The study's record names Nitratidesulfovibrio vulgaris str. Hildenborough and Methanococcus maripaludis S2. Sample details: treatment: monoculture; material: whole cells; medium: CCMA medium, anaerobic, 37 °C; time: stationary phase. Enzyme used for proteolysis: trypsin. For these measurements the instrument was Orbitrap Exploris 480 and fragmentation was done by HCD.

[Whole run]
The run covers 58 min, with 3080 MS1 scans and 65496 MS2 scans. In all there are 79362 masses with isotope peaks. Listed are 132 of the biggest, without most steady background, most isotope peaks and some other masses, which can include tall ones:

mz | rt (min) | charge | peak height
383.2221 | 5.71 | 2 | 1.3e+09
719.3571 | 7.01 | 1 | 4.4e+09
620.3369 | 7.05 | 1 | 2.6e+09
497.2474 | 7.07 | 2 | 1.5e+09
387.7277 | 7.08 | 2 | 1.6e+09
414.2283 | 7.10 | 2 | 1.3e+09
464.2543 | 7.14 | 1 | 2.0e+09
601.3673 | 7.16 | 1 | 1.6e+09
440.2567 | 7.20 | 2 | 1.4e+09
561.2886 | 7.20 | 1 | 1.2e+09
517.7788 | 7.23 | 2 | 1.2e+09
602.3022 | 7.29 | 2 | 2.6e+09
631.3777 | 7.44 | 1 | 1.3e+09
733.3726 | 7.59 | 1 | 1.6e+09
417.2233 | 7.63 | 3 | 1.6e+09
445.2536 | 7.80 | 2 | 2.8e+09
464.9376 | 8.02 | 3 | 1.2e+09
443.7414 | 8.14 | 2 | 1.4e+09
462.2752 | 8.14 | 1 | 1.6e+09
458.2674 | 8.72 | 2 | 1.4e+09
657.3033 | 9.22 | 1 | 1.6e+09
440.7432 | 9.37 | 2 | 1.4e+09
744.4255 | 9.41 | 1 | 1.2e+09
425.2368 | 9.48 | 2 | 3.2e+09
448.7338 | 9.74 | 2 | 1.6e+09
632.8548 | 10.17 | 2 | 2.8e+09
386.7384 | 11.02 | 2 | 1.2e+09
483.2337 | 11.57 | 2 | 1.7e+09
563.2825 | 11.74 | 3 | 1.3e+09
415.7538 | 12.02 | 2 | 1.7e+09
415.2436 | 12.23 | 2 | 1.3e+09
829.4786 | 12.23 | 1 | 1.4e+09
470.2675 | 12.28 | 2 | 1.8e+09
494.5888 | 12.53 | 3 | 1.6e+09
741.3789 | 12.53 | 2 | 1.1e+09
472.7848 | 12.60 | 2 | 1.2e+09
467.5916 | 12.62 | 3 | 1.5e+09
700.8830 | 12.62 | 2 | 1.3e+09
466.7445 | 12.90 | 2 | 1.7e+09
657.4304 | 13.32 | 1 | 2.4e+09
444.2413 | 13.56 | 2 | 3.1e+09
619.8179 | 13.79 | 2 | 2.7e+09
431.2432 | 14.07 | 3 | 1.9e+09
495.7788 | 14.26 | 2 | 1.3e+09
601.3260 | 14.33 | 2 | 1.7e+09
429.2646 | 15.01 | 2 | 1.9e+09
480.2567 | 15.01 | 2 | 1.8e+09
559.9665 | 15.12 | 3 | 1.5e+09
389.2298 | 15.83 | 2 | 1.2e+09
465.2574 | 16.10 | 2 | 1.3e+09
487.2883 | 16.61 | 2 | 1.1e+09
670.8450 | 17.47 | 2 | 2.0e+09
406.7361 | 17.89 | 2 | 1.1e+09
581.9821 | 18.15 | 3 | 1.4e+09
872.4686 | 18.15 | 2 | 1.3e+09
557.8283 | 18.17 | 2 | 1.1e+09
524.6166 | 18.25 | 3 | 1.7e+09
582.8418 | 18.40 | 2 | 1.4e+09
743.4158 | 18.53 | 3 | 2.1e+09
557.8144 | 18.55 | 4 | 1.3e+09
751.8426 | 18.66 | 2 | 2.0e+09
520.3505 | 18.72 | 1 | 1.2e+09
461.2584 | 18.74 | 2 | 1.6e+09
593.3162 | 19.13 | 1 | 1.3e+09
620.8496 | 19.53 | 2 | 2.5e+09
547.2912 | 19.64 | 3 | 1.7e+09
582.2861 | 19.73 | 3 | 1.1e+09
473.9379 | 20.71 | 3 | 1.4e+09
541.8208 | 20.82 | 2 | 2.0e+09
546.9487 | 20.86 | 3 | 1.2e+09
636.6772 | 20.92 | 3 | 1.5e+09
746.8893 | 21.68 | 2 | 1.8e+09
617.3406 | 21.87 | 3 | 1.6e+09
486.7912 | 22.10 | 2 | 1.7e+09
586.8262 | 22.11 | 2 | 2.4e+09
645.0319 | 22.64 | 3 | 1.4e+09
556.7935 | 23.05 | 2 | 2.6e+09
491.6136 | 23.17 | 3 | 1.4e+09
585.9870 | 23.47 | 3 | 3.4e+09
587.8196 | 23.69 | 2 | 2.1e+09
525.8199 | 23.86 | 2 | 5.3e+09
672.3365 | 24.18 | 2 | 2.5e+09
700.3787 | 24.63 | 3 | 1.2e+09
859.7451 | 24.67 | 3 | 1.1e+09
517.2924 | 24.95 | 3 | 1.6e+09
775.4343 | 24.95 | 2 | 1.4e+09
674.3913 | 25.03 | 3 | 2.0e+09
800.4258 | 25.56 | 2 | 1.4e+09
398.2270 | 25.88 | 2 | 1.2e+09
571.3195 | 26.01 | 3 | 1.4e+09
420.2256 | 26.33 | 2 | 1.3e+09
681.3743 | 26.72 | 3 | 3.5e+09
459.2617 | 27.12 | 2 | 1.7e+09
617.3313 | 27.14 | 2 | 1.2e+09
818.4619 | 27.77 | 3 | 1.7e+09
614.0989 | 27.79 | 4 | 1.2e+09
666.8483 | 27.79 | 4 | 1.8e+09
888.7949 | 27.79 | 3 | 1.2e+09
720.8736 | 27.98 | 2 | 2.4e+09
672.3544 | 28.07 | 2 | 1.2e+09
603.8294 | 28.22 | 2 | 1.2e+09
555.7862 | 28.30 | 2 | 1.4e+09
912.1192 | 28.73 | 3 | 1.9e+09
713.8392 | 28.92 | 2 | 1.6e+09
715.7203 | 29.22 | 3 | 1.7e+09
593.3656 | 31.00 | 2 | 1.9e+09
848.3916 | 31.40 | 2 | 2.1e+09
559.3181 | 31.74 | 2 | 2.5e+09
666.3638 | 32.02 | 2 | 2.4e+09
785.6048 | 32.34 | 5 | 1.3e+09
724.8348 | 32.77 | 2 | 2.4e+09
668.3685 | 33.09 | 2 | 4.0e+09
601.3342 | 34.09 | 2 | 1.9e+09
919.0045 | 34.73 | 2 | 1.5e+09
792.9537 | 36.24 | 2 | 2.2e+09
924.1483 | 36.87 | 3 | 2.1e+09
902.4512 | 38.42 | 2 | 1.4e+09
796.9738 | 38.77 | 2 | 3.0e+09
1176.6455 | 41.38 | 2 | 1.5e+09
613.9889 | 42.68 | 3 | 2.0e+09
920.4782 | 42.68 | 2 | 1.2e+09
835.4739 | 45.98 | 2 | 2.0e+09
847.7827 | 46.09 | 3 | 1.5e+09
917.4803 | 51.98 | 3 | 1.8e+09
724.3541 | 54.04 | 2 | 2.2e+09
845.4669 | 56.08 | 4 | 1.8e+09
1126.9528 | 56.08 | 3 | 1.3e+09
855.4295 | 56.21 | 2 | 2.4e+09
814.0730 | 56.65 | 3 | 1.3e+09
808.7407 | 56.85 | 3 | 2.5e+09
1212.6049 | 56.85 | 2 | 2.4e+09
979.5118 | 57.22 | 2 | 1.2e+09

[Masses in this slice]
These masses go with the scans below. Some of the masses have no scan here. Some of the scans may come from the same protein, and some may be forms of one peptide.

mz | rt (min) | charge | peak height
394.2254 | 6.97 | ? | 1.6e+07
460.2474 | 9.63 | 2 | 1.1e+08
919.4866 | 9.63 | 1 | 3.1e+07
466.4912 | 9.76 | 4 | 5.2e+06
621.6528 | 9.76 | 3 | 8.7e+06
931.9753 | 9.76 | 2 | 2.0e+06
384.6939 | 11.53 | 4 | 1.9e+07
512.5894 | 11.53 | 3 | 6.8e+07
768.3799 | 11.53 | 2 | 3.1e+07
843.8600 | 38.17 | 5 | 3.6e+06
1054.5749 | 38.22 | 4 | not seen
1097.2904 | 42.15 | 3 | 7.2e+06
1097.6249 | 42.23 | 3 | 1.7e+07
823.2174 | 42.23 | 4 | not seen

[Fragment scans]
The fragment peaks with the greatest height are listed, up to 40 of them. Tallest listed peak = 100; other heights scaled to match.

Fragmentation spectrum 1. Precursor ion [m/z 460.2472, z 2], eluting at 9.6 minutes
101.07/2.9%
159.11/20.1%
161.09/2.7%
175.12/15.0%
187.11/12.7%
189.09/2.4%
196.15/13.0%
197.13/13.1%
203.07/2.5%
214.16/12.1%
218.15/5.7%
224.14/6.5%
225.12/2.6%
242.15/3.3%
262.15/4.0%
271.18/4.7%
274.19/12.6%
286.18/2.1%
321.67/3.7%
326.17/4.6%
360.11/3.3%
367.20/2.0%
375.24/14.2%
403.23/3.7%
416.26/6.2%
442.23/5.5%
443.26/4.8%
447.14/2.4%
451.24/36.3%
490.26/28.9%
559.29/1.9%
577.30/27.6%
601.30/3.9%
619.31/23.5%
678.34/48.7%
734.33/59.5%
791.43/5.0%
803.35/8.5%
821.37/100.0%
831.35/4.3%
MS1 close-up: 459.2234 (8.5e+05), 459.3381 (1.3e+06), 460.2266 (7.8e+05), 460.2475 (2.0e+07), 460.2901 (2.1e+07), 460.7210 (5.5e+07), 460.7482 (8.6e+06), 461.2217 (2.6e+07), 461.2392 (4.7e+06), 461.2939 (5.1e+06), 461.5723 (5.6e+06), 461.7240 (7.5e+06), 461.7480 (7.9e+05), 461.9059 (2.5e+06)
Top candidate: QLTSSEVR (very high)
Labelled peaks:
mz,ion
175.12,y1+ +R
274.19,y2+ +V
403.23,y3+ +E
490.26,y4+ +S
577.30,y5+ +S
678.34,y6+ +T
791.43,y7+ +L
242.15,b2+ +QL
559.29,y5-H2O+
224.14,b2-H2O+
225.12,b2-NH3+
326.17,b3-NH3+
101.07,a1+
214.16,a2+
451.24,parent-H2O++
Likely interfering peptide: VSDEDISR (2+, m/z 460.72): b2+ 187.11, y2+ 262.15, y3+ 375.24, y5+ 619.31, y6+ 734.33, y7+ 821.37

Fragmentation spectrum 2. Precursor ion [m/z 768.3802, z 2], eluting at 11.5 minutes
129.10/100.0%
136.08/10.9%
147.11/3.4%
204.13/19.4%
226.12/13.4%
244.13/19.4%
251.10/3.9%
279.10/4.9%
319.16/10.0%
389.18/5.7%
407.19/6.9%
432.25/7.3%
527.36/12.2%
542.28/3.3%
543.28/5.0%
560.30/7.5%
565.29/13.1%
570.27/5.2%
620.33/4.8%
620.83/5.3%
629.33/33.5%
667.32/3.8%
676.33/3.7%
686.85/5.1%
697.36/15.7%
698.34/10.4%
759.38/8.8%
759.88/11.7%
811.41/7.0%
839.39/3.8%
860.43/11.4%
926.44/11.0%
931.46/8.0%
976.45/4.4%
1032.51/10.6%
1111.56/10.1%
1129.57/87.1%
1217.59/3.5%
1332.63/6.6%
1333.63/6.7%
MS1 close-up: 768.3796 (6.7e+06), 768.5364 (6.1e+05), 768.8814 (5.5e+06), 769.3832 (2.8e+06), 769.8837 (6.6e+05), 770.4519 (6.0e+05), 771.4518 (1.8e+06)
Top candidate: YDKPTAYHQLDGK (very high)
Labelled peaks:
mz,ion
147.11,y1+ +K
204.13,y2+ +G
319.16,y3+ +D
432.25,y4+ +L
560.30,y5+ +Q
697.36,y6+ +H
860.43,y7+ +Y
931.46,y8+ +A
1032.51,y9+ +T
1129.57,y10+ +P
565.29,y10++
629.33,y11++ +K
686.85,y12++ +D
279.10,b2+ +YD
407.19,b3+ +K
676.33,b6+ +PTA
839.39,b7+ +Y
976.45,b8+ +H
1217.59,b10+ +QL
1332.63,b11+ +D
129.10,y1-H2O+
543.28,y5-NH3+
1111.56,y10-H2O+
620.33,y11-H2O++
389.18,b3-H2O+
251.10,a2+
759.38,parent-H2O++
244.13,DK internal
570.27,PTAYH internal
136.08,imm. Y
620.83,y11-H2O++ isotope
759.88,parent-H2O++ isotope
1333.63,b11+ isotope

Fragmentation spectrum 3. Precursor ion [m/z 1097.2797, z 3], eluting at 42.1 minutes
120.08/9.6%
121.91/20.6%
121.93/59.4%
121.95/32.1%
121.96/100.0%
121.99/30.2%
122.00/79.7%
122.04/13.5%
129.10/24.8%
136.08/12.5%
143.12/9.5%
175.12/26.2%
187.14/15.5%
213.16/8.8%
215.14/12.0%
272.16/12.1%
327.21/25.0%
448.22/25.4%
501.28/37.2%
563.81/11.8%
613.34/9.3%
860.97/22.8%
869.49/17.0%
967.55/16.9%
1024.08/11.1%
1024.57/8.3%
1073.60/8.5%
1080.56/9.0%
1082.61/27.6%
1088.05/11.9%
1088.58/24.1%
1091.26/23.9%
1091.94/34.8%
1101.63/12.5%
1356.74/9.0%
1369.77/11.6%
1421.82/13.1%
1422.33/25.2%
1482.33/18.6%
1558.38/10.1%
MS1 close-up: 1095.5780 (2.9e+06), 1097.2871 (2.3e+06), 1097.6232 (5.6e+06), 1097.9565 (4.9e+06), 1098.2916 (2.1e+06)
Top candidate: VARPEFMVLTVLPVPPVTVRPSITLESGER (high)
Labelled peaks:
mz,ion
175.12,y1+ +R
448.22,y4+ +SGE
1088.58,y10+
869.49,y16++
967.55,y18++ +PV
1024.08,y19++ +L
1073.60,y20++ +V
1482.33,y27++
327.21,b3+ +VAR
1101.63,b20++
1421.82,b26++
1558.38,b29++ +SGE
860.97,y16-NH3++
563.81,b10-H2O++
613.34,b11-H2O++
143.12,a2+
1091.26,parent-H2O+++
120.08,imm. F
1422.33,b26++ isotope

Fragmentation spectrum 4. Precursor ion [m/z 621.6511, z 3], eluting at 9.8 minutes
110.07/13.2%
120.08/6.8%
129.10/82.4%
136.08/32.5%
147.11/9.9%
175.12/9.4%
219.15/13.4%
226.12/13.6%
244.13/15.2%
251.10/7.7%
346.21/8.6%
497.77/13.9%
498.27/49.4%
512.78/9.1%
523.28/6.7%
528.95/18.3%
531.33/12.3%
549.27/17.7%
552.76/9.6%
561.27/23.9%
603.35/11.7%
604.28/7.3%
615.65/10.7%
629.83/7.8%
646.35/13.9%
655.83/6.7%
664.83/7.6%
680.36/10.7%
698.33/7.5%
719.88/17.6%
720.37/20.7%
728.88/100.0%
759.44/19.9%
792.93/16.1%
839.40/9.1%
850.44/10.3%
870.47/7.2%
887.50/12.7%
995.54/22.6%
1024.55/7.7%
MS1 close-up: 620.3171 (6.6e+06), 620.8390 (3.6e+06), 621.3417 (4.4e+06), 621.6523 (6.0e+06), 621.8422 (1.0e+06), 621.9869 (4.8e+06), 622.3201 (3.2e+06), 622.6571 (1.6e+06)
Compared with scan 2, the neutral mass is about 327.19 Da heavier. The peaks in common include scan 2's b7+ and y1+. Shifted by that mass: that scan's y2+ to 531.33 (y5+ here), y3+ to 646.35 (y6+ here), y4+ to 759.44 (y7+ here), y5+ to 887.50 (y8+ here), y6+ to 1024.55 (y9+ here).
Top candidate: YDKPTAYHQLDGKAQK (very high)
Labelled peaks:
mz,ion
147.11,y1+ +K
346.21,y3+ +AQ
531.33,y5+ +GK
646.35,y6+ +D
759.44,y7+ +L
887.50,y8+ +Q
1024.55,y9+ +H
512.78,y9++
629.83,y11++ +AY
680.36,y12++ +T
728.88,y13++ +P
792.93,y14++ +K
528.95,y14+++
850.44,y15++ +D
839.40,b7+
552.76,b9++ +HQ
129.10,y1-H2O+
870.47,y8-NH3+
719.88,y13-H2O++
720.37,y13-NH3++
251.10,a2+
615.65,parent-H2O+++
244.13,DK internal
110.07,imm. H
136.08,imm. Y

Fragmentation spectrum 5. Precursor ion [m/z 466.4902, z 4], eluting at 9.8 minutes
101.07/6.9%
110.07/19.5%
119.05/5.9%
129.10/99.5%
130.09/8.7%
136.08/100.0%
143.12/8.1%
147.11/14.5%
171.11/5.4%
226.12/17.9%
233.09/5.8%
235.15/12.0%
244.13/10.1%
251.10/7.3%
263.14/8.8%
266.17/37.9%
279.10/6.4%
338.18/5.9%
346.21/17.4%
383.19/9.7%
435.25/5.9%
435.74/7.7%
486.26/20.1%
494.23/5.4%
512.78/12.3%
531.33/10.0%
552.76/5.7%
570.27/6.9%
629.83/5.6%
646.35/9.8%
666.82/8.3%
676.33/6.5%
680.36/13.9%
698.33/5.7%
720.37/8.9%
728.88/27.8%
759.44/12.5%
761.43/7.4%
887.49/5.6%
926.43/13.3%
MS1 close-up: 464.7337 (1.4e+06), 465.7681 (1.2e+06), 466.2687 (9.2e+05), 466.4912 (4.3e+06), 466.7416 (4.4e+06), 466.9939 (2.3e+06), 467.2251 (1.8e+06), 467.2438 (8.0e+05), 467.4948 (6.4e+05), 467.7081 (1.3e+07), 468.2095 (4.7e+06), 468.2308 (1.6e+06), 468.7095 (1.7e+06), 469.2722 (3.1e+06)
Same neutral mass as scan 4, in a different charge state and at about the same time. Shared peaks include scan 4's y5+, y6+, y7+, y8+, y9++, y11++, y12++ and y13++.
Top candidate: YDKPTAYHQLDGKAQK (very high)
Labelled peaks:
mz,ion
147.11,y1+ +K
346.21,y3+ +AQ
531.33,y5+ +GK
266.17,y5++
646.35,y6+ +D
759.44,y7+ +L
887.49,y8+ +Q
512.78,y9++ +H
629.83,y11++ +AY
680.36,y12++ +T
728.88,y13++ +P
486.26,y13+++
279.10,b2+ +YD
676.33,b6+
552.76,b9++ +YHQ
666.82,b11++ +LD
129.10,y1-H2O+
130.09,y1-NH3+
435.25,y8-H2O++
435.74,y8-NH3++
720.37,y13-NH3++
251.10,a2+
244.13,DK internal
494.23,HQLD internal
570.27,PTAYH internal
101.07,imm. Q
110.07,imm. H
136.08,imm. Y

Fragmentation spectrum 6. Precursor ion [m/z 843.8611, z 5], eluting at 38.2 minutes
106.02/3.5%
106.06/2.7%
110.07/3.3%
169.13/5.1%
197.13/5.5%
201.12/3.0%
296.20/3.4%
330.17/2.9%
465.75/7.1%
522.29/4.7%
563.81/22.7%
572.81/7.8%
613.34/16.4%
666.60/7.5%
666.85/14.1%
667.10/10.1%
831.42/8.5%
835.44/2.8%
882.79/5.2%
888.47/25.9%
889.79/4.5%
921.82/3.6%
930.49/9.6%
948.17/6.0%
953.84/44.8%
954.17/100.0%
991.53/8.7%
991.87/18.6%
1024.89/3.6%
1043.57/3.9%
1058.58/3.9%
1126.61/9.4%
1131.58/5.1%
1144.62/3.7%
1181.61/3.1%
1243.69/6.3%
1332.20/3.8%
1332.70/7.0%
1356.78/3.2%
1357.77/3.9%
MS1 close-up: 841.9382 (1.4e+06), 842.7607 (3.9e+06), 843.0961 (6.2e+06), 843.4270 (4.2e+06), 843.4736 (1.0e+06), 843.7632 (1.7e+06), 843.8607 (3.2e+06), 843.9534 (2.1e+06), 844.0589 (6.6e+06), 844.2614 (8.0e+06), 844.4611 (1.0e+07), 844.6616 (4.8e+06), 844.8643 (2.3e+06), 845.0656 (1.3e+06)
Top candidate: VARPEFMVLTVLPVPPVTVRPSITLESGERSEDDLTHK (low)
Labelled peaks:
mz,ion
1332.20,y24++
888.47,y24+++
953.84,y26+++ +PV
991.53,y27+++ +L
831.42,b7+
930.49,b8+ +V
465.75,b8++
1043.57,b9+ +L
522.29,b9++
1144.62,b10+ +T
572.81,b10++
1243.69,b11+ +V
1356.78,b12+ +L
1126.61,b10-H2O+
563.81,b10-H2O++
169.13,PV-CO internal
197.13,PV internal
201.12,TV internal
330.17,LES internal
110.07,imm. H
954.17,y26+++ isotope
991.87,y27+++ isotope
1332.70,y24++ isotope

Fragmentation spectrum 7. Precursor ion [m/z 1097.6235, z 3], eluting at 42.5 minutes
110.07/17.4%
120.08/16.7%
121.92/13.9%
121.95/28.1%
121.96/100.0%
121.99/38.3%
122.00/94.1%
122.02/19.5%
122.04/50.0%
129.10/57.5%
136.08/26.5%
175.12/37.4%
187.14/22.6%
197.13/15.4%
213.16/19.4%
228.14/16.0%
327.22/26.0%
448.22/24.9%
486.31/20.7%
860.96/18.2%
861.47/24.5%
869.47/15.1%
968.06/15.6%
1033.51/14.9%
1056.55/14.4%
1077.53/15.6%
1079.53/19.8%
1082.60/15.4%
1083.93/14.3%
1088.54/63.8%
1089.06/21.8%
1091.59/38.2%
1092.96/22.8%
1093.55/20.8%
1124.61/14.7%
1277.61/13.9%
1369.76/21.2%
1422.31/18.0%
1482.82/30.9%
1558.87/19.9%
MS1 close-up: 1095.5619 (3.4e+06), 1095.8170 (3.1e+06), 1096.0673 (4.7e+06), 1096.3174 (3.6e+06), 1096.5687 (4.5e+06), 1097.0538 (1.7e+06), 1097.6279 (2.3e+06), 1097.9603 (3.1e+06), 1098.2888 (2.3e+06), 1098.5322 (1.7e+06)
Top candidate: unknown

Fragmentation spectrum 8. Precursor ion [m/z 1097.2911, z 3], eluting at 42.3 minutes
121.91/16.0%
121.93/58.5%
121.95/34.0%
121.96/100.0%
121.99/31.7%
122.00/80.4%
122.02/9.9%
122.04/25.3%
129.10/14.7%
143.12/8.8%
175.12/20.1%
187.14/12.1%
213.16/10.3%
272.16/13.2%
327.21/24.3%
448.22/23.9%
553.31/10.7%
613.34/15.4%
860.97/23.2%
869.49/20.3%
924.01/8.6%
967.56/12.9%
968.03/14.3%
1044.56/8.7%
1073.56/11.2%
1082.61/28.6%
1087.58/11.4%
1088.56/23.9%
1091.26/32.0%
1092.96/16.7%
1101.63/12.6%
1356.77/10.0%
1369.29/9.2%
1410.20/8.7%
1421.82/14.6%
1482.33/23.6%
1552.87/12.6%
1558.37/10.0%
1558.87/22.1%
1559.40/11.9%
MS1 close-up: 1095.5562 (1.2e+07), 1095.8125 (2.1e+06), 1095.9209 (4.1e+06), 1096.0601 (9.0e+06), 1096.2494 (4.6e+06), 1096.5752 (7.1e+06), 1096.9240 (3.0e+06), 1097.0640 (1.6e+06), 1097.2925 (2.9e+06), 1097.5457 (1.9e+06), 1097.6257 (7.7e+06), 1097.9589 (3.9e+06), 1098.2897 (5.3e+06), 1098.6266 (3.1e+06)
Same precursor as scan 3 and at about the same time. The peaks in common include scan 3's b26++, b29++, y1+, y4+, y10+, y16++, y18++ and y27++.
Top candidate: VARPEFMVLTVLPVPPVTVRPSITLESGER (low)
Labelled peaks:
mz,ion
175.12,y1+ +R
448.22,y4+ +SGE
1088.56,y10+
869.49,y16++
967.56,y18++ +PV
1369.29,y25++
1482.33,y27++ +PE
327.21,b3+ +VAR
553.31,b5+ +PE
1356.77,b12+
1552.87,b14+ +PV
1101.63,b20++
1421.82,b26++
1558.37,b29++ +SGE
860.97,y16-NH3++
613.34,b11-H2O++
143.12,a2+
1091.26,parent-H2O+++
1558.87,b29++ isotope

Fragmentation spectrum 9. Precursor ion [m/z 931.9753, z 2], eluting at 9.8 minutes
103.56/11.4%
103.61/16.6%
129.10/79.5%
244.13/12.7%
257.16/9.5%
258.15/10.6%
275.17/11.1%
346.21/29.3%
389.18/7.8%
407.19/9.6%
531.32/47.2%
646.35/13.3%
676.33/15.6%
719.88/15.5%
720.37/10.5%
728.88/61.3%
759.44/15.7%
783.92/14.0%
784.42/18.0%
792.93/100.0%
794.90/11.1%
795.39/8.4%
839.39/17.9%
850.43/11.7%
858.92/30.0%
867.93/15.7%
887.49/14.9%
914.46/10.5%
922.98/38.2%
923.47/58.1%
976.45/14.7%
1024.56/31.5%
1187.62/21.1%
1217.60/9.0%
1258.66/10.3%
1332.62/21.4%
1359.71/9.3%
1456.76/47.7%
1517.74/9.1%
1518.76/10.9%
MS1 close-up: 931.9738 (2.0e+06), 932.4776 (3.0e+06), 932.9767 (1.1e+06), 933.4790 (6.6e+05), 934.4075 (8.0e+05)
Same neutral mass as scan 5, in a different charge state and at about the same time. Shared peaks include scan 5's b6+, y3+, y5+, y6+, y7+, y8+ and y13++.
Top candidate: YDKPTAYHQLDGKAQK (very high)
Labelled peaks:
mz,ion
275.17,y2+ +QK
346.21,y3+ +A
531.32,y5+ +GK
646.35,y6+ +D
759.44,y7+ +L
887.49,y8+ +Q
1024.56,y9+ +H
1187.62,y10+ +Y
1258.66,y11+ +A
1359.71,y12+ +T
1456.76,y13+ +P
728.88,y13++
792.93,y14++ +K
850.43,y15++ +D
407.19,b3+ +YDK
676.33,b6+ +PTA
839.39,b7+ +Y
976.45,b8+ +H
1217.60,b10+ +QL
1332.62,b11+ +D
1517.74,b13+ +GK
794.90,b14++ +A
858.92,b15++ +Q
129.10,y1-H2O+
257.16,y2-H2O+
258.15,y2-NH3+
719.88,y13-H2O++
720.37,y13-NH3++
783.92,y14-H2O++
784.42,y14-NH3++
389.18,b3-H2O+
922.98,parent-H2O++
923.47,parent-NH3++
244.13,DK internal

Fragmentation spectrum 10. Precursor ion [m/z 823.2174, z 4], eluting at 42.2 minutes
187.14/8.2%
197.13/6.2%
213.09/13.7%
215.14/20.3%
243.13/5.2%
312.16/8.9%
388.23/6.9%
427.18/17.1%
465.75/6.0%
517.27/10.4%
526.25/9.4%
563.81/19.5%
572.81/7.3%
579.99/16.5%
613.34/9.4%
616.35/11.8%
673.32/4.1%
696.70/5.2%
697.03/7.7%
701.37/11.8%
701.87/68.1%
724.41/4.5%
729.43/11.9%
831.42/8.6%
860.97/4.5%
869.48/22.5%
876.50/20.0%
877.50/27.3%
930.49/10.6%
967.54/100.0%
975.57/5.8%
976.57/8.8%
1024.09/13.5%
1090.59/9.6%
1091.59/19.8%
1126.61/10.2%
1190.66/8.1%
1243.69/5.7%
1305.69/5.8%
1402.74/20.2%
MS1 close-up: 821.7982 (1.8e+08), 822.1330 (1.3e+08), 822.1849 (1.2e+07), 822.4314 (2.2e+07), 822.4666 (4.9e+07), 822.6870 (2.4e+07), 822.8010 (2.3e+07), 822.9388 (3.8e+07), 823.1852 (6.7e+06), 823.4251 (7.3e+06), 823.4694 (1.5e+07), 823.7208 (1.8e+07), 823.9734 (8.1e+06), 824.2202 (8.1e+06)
Same neutral mass as scan 3, in a different charge state and at about the same time. Recurring here: scan 3's y16++, y18++ and y19++.
Top candidate: VARPEFMVLTVLPVPPVTVRPSITLESGER (low)
Labelled peaks:
mz,ion
869.48,y16++
579.99,y16+++
967.54,y18++ +PV
1024.09,y19++ +L
831.42,b7+
930.49,b8+ +V
465.75,b8++
572.81,b10++ +LT
1243.69,b11+ +V
673.32,y6-NH3+
860.97,y16-NH3++
1126.61,b10-H2O+
563.81,b10-H2O++
613.34,b11-H2O++
187.14,LT-CO internal
197.13,PV internal
215.14,LT internal
Likely interfering peptide: EIPDVDVFLVEGGVR (2+, m/z 822.44): b2+ 243.13, y4+ 388.23, y5+ 517.27, y6+ 616.35, y7+ 729.43, y8+ 876.50, y9+ 975.57, y10+ 1090.59

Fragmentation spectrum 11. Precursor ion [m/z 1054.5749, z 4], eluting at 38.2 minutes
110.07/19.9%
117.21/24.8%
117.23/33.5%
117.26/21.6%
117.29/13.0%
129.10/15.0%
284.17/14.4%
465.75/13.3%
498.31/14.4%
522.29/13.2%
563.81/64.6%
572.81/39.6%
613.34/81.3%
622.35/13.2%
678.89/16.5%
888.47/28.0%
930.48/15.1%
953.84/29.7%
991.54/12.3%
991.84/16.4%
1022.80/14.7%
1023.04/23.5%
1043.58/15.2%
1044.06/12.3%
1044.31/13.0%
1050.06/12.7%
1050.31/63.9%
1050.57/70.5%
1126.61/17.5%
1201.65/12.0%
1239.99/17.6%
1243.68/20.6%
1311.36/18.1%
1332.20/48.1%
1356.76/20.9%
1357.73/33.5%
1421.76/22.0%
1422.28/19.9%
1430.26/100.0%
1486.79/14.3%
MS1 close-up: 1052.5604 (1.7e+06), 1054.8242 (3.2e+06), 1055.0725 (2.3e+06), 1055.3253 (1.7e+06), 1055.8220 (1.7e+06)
Compared with scan 3, this peptide measures about 925.45 Da heavier. Moved by the same mass, divided by the ion's charge: that scan's y16++ to 1332.20 (y24++ here), y18++ to 1430.26 (y26++ here), y19++ to 1486.79 (y27++ here).
Top candidate: VARPEFMVLTVLPVPPVTVRPSITLESGERSEDDLTHK (low)
Labelled peaks:
mz,ion
284.17,y2+ +HK
498.31,y4+ +LT
613.34,y5+ +D
1332.20,y24++
888.47,y24+++
1430.26,y26++ +PV
953.84,y26+++
1486.79,y27++ +L
991.54,y27+++
930.48,b8+
465.75,b8++
1043.58,b9+ +L
522.29,b9++
572.81,b10++ +T
1243.68,b11+ +V
622.35,b11++
1356.76,b12+ +L
678.89,b12++
1201.65,b33+++
1239.99,b34+++ +D
1311.36,b36+++ +LT
129.10,y1-H2O+
1421.76,y26-NH3++
1126.61,b10-H2O+
563.81,b10-H2O++
1050.06,parent-H2O++++
1050.31,parent-NH3++++
110.07,imm. H
1050.57,parent-NH3++++ isotope

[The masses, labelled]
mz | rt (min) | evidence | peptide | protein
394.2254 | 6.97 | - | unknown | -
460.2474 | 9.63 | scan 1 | QLTSSEVR | rpoA1
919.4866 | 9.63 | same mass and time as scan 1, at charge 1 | QLTSSEVR | rpoA1
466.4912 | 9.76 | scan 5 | YDKPTAYHQLDGKAQK | rpoA1
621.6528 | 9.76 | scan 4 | YDKPTAYHQLDGKAQK | rpoA1
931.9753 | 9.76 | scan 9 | YDKPTAYHQLDGKAQK | rpoA1
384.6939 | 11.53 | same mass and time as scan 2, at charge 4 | YDKPTAYHQLDGK | rpoA1
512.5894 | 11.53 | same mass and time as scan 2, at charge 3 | YDKPTAYHQLDGK | rpoA1
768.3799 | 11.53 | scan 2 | YDKPTAYHQLDGK | rpoA1
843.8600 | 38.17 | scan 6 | VARPEFMVLTVLPVPPVTVRPSITLESGERSEDDLTHK (uncertain) | rpoA1, if the peptide is right
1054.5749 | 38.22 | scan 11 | VARPEFMVLTVLPVPPVTVRPSITLESGERSEDDLTHK (uncertain) | rpoA1, if the peptide is right
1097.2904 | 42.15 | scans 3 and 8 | VARPEFMVLTVLPVPPVTVRPSITLESGER | rpoA1
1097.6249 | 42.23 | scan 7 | unknown | -
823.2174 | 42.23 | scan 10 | VARPEFMVLTVLPVPPVTVRPSITLESGER (uncertain) | rpoA1, if the peptide is right

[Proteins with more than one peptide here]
- Scans 1, 2, 3, 4, 5 and 9: 4 peptides of DNA-directed RNA polymerase subunit Rpo1N (rpoA1, Q6LXI8). These scans cover residues 161-184 and 204-233 of its 889 residues. Scans 6, 8, 10 and 11 may belong here too.